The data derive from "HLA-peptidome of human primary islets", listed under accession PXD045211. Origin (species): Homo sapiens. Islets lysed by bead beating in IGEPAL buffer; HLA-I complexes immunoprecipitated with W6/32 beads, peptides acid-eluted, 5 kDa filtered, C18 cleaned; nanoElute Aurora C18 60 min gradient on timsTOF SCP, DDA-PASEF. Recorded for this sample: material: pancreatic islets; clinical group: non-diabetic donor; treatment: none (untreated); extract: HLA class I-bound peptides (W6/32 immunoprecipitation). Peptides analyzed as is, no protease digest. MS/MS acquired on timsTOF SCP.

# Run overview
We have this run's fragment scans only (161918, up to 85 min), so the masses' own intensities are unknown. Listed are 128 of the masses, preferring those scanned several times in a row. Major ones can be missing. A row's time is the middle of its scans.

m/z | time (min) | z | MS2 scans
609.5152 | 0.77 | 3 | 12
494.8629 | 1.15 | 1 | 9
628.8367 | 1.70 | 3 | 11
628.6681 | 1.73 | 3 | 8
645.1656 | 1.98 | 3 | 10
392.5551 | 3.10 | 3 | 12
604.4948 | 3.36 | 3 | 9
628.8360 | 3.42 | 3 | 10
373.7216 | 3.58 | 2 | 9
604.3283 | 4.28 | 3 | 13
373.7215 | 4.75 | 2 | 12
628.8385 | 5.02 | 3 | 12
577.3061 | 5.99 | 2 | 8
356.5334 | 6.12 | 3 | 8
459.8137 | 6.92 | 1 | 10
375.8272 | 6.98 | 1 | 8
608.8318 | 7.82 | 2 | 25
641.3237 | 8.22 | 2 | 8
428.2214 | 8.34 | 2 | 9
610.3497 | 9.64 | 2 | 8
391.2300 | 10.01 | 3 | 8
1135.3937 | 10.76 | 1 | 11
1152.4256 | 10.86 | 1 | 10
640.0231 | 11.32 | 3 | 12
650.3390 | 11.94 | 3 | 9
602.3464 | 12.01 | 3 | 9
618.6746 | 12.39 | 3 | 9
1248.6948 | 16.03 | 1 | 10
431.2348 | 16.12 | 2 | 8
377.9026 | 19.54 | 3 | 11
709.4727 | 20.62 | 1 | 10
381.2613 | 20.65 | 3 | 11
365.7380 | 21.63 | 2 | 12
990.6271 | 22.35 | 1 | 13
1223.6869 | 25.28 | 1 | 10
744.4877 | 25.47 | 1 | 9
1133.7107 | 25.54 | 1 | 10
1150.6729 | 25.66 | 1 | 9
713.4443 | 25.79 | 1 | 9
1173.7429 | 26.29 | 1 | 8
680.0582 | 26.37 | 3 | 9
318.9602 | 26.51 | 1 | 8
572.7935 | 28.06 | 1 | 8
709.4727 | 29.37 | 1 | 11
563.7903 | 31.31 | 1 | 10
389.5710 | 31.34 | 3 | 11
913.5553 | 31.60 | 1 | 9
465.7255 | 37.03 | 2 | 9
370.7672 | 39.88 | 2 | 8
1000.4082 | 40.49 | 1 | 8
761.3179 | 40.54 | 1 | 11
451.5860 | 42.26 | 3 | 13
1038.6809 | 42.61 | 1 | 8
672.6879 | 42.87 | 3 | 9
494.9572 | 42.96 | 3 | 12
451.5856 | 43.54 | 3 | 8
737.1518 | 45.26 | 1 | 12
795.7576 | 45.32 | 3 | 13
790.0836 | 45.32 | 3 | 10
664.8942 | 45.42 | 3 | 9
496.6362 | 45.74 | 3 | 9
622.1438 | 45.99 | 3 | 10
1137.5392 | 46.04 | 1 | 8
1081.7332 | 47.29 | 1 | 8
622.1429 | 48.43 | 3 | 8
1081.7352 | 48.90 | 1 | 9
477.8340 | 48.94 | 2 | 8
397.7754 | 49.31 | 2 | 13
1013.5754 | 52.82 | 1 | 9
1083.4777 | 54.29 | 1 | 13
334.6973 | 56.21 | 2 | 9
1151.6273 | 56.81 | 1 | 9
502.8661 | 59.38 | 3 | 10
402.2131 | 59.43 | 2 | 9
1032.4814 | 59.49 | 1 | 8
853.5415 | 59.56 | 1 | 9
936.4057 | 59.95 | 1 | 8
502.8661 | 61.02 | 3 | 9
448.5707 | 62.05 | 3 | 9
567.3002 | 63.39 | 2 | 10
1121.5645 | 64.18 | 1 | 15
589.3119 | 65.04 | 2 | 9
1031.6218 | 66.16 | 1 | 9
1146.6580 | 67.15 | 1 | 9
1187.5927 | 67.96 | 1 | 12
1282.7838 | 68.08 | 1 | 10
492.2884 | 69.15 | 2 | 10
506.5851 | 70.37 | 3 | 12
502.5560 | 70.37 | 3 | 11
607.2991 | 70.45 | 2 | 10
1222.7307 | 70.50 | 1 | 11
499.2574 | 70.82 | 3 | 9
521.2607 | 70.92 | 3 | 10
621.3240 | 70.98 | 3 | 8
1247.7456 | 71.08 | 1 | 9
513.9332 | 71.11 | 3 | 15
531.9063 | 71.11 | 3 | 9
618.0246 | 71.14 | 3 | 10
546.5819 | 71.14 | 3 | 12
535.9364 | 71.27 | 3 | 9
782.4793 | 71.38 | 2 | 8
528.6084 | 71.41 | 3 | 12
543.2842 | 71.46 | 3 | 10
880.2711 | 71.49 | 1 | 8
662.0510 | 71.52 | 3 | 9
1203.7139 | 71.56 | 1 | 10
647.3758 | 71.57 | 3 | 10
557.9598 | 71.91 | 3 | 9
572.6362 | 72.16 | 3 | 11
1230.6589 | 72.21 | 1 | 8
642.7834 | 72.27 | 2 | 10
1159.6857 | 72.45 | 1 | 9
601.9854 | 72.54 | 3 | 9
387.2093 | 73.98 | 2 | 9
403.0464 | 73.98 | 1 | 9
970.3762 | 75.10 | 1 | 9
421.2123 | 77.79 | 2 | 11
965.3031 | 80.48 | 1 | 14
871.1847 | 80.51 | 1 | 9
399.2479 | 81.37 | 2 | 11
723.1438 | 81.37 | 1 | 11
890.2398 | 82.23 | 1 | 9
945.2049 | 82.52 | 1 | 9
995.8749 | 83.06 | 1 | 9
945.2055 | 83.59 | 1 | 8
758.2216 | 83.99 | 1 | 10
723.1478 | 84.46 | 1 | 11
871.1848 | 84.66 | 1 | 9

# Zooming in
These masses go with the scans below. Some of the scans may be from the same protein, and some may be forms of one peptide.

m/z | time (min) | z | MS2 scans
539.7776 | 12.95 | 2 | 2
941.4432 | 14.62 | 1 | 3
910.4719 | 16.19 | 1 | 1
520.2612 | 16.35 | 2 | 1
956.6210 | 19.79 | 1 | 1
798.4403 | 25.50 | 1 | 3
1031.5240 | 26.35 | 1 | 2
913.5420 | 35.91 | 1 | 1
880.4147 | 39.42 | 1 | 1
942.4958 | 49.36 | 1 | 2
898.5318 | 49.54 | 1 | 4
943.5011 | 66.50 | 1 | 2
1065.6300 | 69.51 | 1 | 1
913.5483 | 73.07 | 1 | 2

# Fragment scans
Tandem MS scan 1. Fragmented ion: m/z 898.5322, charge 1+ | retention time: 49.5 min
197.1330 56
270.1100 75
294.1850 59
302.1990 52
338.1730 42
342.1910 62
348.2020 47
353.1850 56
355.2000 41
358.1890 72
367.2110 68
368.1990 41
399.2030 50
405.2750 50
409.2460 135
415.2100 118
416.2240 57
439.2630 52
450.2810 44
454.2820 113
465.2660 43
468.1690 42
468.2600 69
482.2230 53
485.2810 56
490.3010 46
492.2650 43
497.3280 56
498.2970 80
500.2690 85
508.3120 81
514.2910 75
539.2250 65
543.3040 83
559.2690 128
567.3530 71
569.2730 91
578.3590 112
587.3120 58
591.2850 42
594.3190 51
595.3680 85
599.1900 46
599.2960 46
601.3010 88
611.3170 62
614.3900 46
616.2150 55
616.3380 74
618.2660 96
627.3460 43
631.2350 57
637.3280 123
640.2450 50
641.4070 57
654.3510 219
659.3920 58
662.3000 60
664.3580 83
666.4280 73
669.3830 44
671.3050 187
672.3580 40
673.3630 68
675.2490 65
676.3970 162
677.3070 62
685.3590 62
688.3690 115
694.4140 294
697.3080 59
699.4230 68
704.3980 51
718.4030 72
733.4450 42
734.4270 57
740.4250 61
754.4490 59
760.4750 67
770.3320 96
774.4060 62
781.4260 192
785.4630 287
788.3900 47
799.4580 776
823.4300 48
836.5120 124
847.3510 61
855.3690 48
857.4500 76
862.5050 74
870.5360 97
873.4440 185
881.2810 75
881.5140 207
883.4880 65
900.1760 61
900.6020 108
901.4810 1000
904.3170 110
Identified fragments: 492.2650 y5 | 799.4580 y8 | 197.1330 b2 | 294.1850 b3 | 508.3120 b5 | 595.3680 b6 | 694.4140 b7 | 781.4260 b8 | 490.3010 b5-H2O | 676.3970 b7-H2O | 567.3530 a6 | 666.4280 a7 | 881.5140 p-NH3 | 409.2460 PPLT internal | 498.2970 PLTSV internal
Potential peptides: {"VPPLTSVSV": "firm"}

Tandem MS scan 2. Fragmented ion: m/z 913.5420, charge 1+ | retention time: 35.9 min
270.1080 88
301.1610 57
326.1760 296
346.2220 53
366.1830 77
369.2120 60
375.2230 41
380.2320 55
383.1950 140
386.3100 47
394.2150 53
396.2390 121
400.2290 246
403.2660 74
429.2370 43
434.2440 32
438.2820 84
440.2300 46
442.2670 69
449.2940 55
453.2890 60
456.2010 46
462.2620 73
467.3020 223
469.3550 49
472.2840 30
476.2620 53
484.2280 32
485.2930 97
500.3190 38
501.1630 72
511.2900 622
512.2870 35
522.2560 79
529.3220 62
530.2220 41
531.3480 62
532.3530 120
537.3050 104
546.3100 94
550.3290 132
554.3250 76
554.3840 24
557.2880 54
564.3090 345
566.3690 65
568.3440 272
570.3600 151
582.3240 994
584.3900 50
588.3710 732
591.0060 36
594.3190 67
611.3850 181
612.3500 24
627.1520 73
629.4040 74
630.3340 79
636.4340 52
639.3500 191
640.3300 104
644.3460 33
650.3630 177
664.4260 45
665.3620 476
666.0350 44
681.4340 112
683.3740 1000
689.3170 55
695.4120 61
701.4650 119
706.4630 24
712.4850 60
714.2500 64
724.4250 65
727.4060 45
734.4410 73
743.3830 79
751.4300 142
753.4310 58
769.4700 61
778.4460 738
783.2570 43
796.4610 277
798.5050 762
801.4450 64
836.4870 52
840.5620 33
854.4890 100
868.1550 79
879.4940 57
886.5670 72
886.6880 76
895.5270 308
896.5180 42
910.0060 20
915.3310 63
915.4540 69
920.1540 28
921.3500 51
Identified fragments: 403.2660 y4 | 531.3480 y5 | 588.3710 y6 | 701.4650 y7 | 798.5050 y8 | 326.1760 b3 | 383.1950 b4 | 511.2900 b5 | 582.3240 b6 | 683.3740 b7 | 796.4610 b8 | 570.3600 y6-H2O | 564.3090 b6-H2O | 665.3620 b7-H2O | 778.4460 b8-H2O | 554.3250 a6 | 895.5270 p-H2O | 896.5180 p-NH3 | 467.3020 PIGKA internal | 568.3440 PIGKAT internal | 512.2870 b5 isotope
Potential peptides: {"DPIGKATLV": "firm"}

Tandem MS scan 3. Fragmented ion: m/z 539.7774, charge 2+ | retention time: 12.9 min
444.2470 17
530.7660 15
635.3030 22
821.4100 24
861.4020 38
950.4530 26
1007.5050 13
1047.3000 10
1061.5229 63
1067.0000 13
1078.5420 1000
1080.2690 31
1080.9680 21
Identified fragments: 444.2470 y4 | 821.4100 y7 | 950.4530 y8 | 635.3030 b5 | 861.4020 b7 | 530.7660 p-H2O++ | 1078.5420 p
Potential peptides: {"KEFETPEKA": "good"}

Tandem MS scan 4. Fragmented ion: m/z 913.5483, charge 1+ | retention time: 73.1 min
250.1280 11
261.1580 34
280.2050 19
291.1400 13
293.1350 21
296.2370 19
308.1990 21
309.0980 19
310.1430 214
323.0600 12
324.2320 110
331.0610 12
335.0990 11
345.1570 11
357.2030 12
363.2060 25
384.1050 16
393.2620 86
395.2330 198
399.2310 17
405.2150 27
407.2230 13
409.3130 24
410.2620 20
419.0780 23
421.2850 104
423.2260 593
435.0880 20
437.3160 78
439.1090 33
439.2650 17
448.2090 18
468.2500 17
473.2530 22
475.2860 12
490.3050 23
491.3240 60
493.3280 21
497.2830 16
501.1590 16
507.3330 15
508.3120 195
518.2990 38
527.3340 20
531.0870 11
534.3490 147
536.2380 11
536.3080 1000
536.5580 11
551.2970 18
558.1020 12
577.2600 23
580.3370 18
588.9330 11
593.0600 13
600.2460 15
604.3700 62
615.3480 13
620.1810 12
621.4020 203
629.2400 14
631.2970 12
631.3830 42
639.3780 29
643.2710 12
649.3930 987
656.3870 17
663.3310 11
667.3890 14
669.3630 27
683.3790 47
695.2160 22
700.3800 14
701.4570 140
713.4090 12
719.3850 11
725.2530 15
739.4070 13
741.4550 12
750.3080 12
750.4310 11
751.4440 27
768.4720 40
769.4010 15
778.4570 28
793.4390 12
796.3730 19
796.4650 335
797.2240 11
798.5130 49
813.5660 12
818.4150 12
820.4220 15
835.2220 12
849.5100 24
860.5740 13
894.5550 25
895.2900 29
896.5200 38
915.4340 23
Identified fragments: 491.3240 y4 | 701.4570 y6 | 798.5130 y7 | 310.1430 b3 | 423.2260 b4 | 536.3080 b5 | 649.3930 b6 | 796.4650 b7 | 405.2150 b4-H2O | 518.2990 b5-H2O | 631.3830 b6-H2O | 778.4570 b7-H2O | 395.2330 a4 | 508.3120 a5 | 621.4020 a6 | 768.4720 a7 | 896.5200 p-NH3 | 261.1580 IF internal | 308.1990 PPI internal | 324.2320 PII internal | 421.2850 PPII internal | 437.3160 PIII internal
Potential peptides: {"DPPIIIFV": "firm"}

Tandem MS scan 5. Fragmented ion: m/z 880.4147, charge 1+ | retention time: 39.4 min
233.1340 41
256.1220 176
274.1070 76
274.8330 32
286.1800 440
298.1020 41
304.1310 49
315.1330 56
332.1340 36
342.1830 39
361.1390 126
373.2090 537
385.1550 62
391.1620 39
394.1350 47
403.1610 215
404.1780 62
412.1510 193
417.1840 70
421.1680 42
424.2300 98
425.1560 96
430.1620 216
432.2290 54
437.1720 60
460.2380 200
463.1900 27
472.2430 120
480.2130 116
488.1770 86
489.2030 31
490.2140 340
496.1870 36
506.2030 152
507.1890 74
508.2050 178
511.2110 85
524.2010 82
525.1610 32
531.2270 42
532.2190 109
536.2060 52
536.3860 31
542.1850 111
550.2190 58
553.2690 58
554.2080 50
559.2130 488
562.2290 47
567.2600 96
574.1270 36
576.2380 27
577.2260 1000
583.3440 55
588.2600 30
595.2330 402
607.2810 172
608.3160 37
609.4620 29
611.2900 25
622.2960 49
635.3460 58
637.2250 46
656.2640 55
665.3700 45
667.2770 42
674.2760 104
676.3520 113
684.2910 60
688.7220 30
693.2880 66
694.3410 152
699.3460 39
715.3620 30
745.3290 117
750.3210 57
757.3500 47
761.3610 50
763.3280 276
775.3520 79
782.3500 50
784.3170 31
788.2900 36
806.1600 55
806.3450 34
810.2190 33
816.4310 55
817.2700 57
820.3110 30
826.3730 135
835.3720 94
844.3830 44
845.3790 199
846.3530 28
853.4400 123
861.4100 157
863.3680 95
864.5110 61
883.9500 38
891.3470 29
Identified fragments: 286.1800 y3 | 373.2090 y4 | 460.2380 y5 | 694.3410 y7 | 274.1070 b3 | 421.1680 b4 | 508.2050 b5 | 595.2330 b6 | 763.3280 b8 | 676.3520 y7-H2O | 403.1610 b4-H2O | 577.2260 b6-H2O | 674.2760 b7-H2O | 745.3290 b8-H2O | 480.2130 a5 | 863.3680 p-NH3
Potential peptides: {"DASFSSPAV": "firm"}

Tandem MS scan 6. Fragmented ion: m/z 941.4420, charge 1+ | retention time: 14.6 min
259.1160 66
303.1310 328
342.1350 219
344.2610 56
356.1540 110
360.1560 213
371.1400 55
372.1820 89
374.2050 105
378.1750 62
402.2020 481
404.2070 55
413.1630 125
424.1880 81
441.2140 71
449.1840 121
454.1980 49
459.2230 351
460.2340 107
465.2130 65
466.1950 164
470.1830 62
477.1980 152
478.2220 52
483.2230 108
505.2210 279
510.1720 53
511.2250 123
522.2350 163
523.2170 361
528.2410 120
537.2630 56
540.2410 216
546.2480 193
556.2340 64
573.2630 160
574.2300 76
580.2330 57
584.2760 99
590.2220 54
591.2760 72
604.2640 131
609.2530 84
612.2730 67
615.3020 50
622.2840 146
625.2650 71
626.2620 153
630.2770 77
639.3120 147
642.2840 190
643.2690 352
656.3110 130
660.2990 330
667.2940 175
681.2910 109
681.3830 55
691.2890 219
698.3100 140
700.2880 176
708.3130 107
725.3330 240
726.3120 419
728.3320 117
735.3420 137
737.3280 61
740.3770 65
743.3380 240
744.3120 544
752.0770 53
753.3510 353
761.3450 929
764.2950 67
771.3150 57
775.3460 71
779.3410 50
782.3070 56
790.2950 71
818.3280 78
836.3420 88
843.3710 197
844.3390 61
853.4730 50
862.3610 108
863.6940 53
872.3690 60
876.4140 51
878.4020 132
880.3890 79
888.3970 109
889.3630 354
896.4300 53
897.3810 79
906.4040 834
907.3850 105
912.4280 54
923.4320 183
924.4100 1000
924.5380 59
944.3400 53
Identified fragments: 483.2230 y4 | 540.2410 y5 | 639.3120 y6 | 753.3510 y7 | 303.1310 b3 | 402.2020 b4 | 459.2230 b5 | 546.2480 b6 | 660.2990 b7 | 761.3450 b8 | 378.1750 y3-H2O | 465.2130 y4-H2O | 466.1950 y4-NH3 | 522.2350 y5-H2O | 523.2170 y5-NH3 | 622.2840 y6-NH3 | 735.3420 y7-H2O | 441.2140 b5-H2O | 528.2410 b6-H2O | 642.2840 b7-H2O | 643.2690 b7-NH3 | 743.3380 b8-H2O | 744.3120 b8-NH3 | 374.2050 a4 | 923.4320 p-H2O | 924.4100 p-NH3 | 360.1560 GSNT internal | 460.2340 b5 isotope
Potential peptides: {"STNVGSNTY-(amid)": "firm"}

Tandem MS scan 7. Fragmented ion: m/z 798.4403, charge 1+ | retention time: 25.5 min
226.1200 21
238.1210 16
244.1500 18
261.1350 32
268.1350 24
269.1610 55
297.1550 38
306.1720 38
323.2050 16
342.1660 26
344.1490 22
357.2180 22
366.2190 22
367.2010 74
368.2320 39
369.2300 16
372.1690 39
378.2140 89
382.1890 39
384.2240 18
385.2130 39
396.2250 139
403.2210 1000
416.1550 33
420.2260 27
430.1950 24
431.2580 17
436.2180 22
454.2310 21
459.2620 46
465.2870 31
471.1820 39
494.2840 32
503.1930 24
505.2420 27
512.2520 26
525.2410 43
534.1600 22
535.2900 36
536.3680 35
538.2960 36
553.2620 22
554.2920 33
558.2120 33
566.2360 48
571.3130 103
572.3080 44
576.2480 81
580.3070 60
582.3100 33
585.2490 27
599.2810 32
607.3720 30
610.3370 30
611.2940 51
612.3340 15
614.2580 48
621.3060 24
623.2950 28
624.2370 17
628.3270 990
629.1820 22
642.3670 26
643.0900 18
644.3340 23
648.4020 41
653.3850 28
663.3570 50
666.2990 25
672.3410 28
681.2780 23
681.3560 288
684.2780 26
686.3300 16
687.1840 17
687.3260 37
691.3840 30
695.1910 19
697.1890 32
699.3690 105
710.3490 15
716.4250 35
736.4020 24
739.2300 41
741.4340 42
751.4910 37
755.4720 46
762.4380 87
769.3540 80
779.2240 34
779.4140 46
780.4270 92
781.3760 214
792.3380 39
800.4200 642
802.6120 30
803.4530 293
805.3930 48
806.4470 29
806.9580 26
Identified fragments: 306.1720 y3 | 403.2210 y4 | 571.3130 y6 | 628.3270 y7 | 699.3690 y8 | 396.2250 b5 | 580.3070 b7 | 681.3560 b8 | 385.2130 y4-H2O | 610.3370 y7-H2O | 378.2140 b5-H2O | 663.3570 b8-H2O | 368.2320 a5 | 780.4270 p-H2O | 226.1200 AGP internal | 297.1550 AGPA internal | 454.2310 PAPST internal | 369.2300 a5 isotope | 572.3080 y6 isotope
Potential peptides: {"VAGPAPSTV": "firm"}

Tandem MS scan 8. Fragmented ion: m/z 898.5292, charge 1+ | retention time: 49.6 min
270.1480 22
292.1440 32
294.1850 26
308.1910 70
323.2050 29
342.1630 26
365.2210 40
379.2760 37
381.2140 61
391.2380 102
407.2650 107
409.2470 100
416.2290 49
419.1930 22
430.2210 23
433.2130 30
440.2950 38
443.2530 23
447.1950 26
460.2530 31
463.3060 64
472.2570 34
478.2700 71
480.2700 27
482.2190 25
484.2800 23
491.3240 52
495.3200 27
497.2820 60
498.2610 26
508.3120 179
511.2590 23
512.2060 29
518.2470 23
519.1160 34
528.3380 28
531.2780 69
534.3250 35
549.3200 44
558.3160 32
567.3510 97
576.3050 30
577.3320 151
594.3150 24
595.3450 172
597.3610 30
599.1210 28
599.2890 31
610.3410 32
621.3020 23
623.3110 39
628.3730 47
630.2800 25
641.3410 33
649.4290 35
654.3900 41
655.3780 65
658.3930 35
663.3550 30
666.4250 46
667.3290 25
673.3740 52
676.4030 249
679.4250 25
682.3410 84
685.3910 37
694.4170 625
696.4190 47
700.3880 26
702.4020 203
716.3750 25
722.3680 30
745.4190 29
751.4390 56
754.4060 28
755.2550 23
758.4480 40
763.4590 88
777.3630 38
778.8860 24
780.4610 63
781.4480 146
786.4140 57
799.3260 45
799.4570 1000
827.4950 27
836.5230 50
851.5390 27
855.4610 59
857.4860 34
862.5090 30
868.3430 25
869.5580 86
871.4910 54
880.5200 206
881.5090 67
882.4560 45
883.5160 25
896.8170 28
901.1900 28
Same precursor as scan 1 and at about the same time. The peaks in common include scan 1's b3, b5, b7 and y8.
Identified fragments: 702.4020 y7 | 799.4570 y8 | 294.1850 b3 | 407.2650 b4 | 508.3120 b5 | 595.3450 b6 | 694.4170 b7 | 781.4480 b8 | 577.3320 b6-H2O | 676.4030 b7-H2O | 379.2760 a4 | 567.3510 a6 | 666.4250 a7 | 880.5200 p-H2O | 881.5090 p-NH3 | 409.2470 PPLT internal
Potential peptides: {"VPPLTSVSV": "firm"}

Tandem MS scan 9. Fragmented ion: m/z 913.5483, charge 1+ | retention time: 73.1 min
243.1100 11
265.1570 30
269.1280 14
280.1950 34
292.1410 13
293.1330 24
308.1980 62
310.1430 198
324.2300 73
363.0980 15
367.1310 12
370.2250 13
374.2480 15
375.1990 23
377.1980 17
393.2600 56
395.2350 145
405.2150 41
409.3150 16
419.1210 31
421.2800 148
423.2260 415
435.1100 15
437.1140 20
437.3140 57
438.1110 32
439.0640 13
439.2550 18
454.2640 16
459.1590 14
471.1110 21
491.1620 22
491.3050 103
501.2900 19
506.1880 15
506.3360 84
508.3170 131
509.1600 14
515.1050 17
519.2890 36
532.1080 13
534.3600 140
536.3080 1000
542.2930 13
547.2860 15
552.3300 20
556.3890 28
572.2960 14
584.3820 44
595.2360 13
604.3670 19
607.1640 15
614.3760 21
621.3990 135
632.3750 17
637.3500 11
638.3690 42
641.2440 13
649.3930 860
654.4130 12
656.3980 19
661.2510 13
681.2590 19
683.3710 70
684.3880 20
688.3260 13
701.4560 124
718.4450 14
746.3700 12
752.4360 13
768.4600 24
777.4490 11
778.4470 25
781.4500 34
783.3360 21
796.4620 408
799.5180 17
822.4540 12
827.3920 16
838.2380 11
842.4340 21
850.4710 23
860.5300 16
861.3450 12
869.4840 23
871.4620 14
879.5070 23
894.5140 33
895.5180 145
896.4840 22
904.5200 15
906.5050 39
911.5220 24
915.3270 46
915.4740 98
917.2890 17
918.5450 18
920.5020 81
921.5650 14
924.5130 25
Same precursor as scan 4 and at about the same time. Recurring here: scan 4's b3, b4, b5, b6, b7 and y6.
Identified fragments: 265.1570 y2 | 701.4560 y6 | 310.1430 b3 | 423.2260 b4 | 536.3080 b5 | 649.3930 b6 | 796.4620 b7 | 405.2150 b4-H2O | 778.4470 b7-H2O | 395.2350 a4 | 508.3170 a5 | 621.3990 a6 | 768.4600 a7 | 895.5180 p-H2O | 308.1980 PPI internal | 324.2300 PII internal | 374.2480 IIF internal | 421.2800 PPII internal | 437.3140 PIII internal | 534.3600 PPIII internal | 584.3820 PIIIF internal
Potential peptides: {"DPPIIIFV": "firm"}

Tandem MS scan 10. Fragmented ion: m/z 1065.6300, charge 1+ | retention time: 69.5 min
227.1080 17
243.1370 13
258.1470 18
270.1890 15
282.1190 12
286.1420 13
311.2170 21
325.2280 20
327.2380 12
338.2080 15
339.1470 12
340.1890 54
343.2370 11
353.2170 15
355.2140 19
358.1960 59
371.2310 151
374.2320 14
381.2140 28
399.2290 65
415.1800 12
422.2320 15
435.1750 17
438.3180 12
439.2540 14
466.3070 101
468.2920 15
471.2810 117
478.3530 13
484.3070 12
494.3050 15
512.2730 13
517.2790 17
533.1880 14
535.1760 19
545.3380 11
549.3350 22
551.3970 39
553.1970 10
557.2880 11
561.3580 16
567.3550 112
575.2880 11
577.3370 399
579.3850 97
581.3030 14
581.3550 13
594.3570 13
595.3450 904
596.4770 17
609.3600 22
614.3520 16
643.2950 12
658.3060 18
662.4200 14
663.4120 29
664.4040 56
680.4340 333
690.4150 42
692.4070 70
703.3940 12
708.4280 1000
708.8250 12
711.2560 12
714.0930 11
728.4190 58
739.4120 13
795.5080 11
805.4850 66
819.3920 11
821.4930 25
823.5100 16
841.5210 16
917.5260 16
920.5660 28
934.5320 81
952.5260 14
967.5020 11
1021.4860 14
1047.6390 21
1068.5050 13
Identified fragments: 358.1960 y3 | 471.2810 y4 | 728.4190 y6 | 338.2080 b3 | 466.3070 b4 | 595.3450 b5 | 708.4280 b6 | 805.4850 b7 | 934.5320 b8 | 243.1370 y2-H2O | 340.1890 y3-H2O | 577.3370 b5-H2O | 690.4150 b6-H2O | 567.3550 a5 | 680.4340 a6 | 258.1470 KE internal | 353.2170 IKE-H2O internal | 371.2310 IKE internal | 484.3070 LIKE internal
Potential peptides: {"(pyro)-QLIKELPEL": "firm"}

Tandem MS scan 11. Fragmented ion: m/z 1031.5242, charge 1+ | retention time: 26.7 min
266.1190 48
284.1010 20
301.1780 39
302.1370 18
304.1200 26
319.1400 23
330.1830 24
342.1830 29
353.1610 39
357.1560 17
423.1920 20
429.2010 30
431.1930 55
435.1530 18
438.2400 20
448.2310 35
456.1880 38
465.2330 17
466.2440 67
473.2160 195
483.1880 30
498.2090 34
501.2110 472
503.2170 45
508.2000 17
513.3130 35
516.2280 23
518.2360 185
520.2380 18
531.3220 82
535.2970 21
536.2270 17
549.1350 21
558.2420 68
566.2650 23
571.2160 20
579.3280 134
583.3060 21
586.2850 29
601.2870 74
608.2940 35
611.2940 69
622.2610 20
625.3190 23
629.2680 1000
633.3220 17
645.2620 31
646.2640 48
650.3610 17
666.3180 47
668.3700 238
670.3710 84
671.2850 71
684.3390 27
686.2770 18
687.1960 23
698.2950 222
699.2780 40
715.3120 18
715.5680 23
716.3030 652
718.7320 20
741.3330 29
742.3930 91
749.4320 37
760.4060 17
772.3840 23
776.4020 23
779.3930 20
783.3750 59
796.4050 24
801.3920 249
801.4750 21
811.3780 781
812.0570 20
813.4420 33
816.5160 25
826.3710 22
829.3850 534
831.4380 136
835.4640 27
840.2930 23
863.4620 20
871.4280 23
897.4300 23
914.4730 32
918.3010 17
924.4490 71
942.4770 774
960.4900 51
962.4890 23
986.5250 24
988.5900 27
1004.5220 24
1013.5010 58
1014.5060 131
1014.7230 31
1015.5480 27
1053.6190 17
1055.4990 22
Identified fragments: 531.3220 y5 | 668.3700 y6 | 831.4380 y7 | 960.4900 y8 | 501.2110 b4 | 629.2680 b5 | 716.3030 b6 | 829.3850 b7 | 942.4770 b8 | 513.3130 y5-H2O | 650.3610 y6-H2O | 813.4420 y7-H2O | 698.2950 b6-H2O | 699.2780 b6-NH3 | 811.3780 b7-H2O | 924.4490 b8-H2O | 473.2160 a4 | 801.3920 a7 | 914.4730 a8 | 1013.5010 p-H2O | 1014.5060 p-NH3 | 353.1610 HQS internal | 466.2440 HQSI internal | 516.2280 YHQS internal
Potential peptides: {"AEYHQSILA": "firm"}

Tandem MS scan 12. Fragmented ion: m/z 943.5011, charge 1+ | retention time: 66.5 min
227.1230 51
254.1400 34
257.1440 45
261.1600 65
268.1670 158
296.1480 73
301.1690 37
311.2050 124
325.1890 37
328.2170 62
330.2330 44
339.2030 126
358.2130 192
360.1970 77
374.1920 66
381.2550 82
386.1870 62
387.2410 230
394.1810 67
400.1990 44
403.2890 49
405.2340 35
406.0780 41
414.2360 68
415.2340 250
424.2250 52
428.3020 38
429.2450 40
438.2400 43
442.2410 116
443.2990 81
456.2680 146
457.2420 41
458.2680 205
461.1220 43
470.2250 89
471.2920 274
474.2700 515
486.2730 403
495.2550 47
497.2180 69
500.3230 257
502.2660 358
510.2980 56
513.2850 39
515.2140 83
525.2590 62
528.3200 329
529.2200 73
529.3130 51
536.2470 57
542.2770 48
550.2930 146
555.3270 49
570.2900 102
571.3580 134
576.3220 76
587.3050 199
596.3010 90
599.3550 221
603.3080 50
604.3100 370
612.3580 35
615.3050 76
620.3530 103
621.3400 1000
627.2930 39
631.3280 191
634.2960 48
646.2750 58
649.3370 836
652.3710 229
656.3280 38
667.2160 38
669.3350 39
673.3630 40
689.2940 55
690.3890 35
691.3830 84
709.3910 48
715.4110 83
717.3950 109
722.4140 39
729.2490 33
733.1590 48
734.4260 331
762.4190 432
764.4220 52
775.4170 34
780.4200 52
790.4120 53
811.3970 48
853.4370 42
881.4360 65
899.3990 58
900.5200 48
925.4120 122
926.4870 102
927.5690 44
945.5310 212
Identified fragments: 442.2410 y3 | 555.3270 y4 | 652.3710 y5 | 709.3910 y6 | 780.4200 y7 | 502.2660 b5 | 649.3370 b6 | 762.4190 b7 | 424.2250 y3-H2O | 631.3280 b6-H2O | 474.2700 a5 | 621.3400 a6 | 734.4260 a7
Potential peptides: {"YAGPLFIY": "firm"}

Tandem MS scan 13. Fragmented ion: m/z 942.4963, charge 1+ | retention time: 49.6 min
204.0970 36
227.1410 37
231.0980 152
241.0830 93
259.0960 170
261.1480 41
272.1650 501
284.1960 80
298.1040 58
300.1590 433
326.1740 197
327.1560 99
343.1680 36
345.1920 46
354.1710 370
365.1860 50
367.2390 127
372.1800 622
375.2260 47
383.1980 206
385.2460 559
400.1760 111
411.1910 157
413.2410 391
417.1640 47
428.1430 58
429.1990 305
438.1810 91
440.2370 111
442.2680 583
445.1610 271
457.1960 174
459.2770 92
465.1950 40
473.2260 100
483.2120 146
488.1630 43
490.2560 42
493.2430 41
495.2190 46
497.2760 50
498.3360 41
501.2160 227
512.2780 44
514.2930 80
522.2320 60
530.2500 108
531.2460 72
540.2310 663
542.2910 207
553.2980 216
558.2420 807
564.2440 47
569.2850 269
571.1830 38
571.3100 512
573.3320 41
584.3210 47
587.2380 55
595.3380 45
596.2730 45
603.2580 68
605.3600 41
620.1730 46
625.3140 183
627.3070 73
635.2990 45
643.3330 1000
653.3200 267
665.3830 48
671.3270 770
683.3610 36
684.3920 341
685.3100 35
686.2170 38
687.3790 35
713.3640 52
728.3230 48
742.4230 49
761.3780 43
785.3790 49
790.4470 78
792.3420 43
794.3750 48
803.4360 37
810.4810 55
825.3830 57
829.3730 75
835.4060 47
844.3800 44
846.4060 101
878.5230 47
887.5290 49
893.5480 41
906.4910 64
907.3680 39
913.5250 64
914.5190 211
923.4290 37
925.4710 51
Identified fragments: 272.1650 y3 | 385.2460 y4 | 498.3360 y5 | 684.3920 y7 | 259.0960 b2 | 445.1610 b4 | 558.2420 b5 | 671.3270 b6 | 728.3230 b7 | 825.3830 b8 | 367.2390 y4-H2O | 540.2310 b5-H2O | 653.3200 b6-H2O | 231.0980 a2 | 417.1640 a4 | 530.2500 a5 | 643.3330 a6 | 925.4710 p-NH3 | 284.1960 LIG internal | 300.1590 GEL internal | 413.2410 GELI internal | 429.1990 EGEL internal | 531.2460 a5 isotope
Potential peptides: {"EEGELIGPV": "good"}

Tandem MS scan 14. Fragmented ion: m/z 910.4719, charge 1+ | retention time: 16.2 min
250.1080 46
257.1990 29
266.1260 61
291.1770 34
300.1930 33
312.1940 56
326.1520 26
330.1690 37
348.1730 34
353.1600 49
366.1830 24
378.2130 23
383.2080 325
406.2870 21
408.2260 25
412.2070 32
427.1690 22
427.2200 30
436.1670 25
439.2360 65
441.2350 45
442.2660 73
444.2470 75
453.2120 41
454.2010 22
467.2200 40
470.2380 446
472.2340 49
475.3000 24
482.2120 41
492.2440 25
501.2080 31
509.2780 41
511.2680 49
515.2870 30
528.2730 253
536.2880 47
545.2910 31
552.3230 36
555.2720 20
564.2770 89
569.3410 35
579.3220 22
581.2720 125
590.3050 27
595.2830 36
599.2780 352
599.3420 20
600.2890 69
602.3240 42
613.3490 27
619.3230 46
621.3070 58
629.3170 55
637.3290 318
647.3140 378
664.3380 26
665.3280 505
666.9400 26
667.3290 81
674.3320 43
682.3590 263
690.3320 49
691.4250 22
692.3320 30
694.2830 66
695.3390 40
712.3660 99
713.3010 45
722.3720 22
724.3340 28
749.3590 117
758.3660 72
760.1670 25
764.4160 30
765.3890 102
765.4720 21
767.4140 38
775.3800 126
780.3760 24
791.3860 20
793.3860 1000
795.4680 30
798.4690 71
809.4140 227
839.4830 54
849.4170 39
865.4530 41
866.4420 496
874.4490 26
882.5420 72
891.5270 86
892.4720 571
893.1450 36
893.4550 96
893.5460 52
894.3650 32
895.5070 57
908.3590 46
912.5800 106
Identified fragments: 383.2080 y3 | 470.2380 y4 | 599.2780 y5 | 712.3660 y6 | 809.4140 y7 | 312.1940 b3 | 441.2350 b4 | 528.2730 b5 | 665.3280 b6 | 793.3860 b7 | 453.2120 y4-NH3 | 581.2720 y5-H2O | 695.3390 y6-NH3 | 647.3140 b6-H2O | 775.3800 b7-H2O | 637.3290 a6 | 765.3890 a7 | 892.4720 p-H2O | 893.4550 p-NH3 | 266.1260 HQ internal | 330.1690 IES internal | 353.1600 SHQ internal | 427.2200 PIES internal | 467.2200 IESH internal | 564.2770 PIESH internal | 692.3320 PIESHQ internal | 600.2890 y5 isotope
Potential peptides: {"TPIESHQV": "firm"}

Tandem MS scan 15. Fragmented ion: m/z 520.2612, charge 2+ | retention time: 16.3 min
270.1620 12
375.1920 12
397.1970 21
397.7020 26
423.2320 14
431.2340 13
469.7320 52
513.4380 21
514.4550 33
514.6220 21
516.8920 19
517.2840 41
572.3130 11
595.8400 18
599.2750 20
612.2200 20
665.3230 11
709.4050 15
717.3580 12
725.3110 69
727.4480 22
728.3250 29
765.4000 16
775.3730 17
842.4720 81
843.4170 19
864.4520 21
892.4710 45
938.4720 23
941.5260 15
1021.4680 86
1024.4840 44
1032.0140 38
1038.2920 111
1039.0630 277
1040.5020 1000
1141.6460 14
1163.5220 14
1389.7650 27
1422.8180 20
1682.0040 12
Compared with scan 14, this peptide measures about 129.04 Da heavier. Recurring here: scan 14's b6. Shifted by that mass: scan 14's y4 to 599.2750 (y5 here), y5 to 728.3250 (y6 here), y7 to 938.4720 (y8 here).
Identified fragments: 375.1920 y3 | 599.2750 y5 | 728.3250 y6 | 938.4720 y8 | 469.7320 y8++ | 665.3230 b6 | 397.1970 b7++ | 892.4710 b8 | 423.2320 b4-H2O | 775.3730 b7-H2O | 864.4520 a8
Potential peptides: {"TPIESHQVE": "good"}

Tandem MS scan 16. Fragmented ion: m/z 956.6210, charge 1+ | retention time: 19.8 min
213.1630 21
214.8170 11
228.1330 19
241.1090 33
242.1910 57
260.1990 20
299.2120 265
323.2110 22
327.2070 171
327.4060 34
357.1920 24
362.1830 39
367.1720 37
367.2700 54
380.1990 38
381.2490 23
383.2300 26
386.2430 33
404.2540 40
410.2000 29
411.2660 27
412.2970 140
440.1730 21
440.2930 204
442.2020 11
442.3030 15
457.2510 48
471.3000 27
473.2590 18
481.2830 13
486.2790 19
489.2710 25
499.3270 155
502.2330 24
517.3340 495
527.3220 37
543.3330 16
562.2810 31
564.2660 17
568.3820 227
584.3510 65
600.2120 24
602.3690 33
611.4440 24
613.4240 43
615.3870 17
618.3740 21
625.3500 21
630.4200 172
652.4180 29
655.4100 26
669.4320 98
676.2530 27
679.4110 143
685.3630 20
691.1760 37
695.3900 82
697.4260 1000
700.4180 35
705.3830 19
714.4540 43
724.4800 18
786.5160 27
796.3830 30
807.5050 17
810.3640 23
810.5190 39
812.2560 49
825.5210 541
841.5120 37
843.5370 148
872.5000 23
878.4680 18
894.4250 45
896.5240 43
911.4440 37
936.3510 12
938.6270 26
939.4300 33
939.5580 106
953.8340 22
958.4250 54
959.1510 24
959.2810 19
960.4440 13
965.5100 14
Identified fragments: 260.1990 y2 | 517.3340 y4 | 630.4200 y5 | 786.5160 y7 | 843.5370 y8 | 228.1330 b3 | 327.2070 b4 | 440.2930 b5 | 568.3820 b6 | 697.4260 b7 | 825.5210 b8 | 242.1910 y2-H2O | 499.3270 y4-H2O | 679.4110 b7-H2O | 807.5050 b8-H2O | 299.2120 a4 | 412.2970 a5 | 669.4320 a7 | 938.6270 p-H2O | 939.5580 p-NH3 | 213.1630 VI internal | 386.2430 KEK internal
Potential peptides: {"LGGVIKEKL": "firm"}

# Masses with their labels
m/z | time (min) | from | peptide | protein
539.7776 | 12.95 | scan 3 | KEFETPEKA | NOP58
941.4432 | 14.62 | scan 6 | STNVGSNTY-(amid) | IAPP
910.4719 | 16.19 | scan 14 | TPIESHQV | IAPP
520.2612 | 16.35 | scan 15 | TPIESHQVE | IAPP
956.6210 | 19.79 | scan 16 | LGGVIKEKL | NOP58
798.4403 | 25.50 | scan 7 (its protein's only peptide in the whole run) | VAGPAPSTV | WNK1 (rests on one peptide)
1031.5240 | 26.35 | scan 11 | AEYHQSILA | PDCD6IP
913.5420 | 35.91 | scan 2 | DPIGKATLV | PDCD6IP
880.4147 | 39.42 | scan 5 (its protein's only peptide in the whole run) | DASFSSPAV | ZMAT3 (rests on one peptide)
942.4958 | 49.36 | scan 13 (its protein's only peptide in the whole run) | EEGELIGPV | AHNAK2 (rests on one peptide)
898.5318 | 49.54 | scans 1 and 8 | VPPLTSVSV | TC2N
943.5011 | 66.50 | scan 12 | YAGPLFIY | TECR
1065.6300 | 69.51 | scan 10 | (pyro)-QLIKELPEL | PDCD6IP
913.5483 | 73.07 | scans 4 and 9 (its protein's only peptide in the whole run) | DPPIIIFV | DDX23 (rests on one peptide)

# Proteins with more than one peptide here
- Scans 2, 10 and 11: 3 peptides of Programmed cell death 6-interacting protein (PDCD6IP, Q8WUM4). These scans cover residues 256-264, 330-338 and 435-443 of its 868 residues.
- Scans 3 and 16: 2 peptides of Nucleolar protein 58 (NOP58, Q9Y2X3). These scans cover residues 30-38 and 94-102 of its 529 residues.
- Scans 6, 14 and 15: 3 peptides of Islet amyloid polypeptide (IAPP, P10997). These scans cover residues 23-31 and 62-70 of its 89 residues.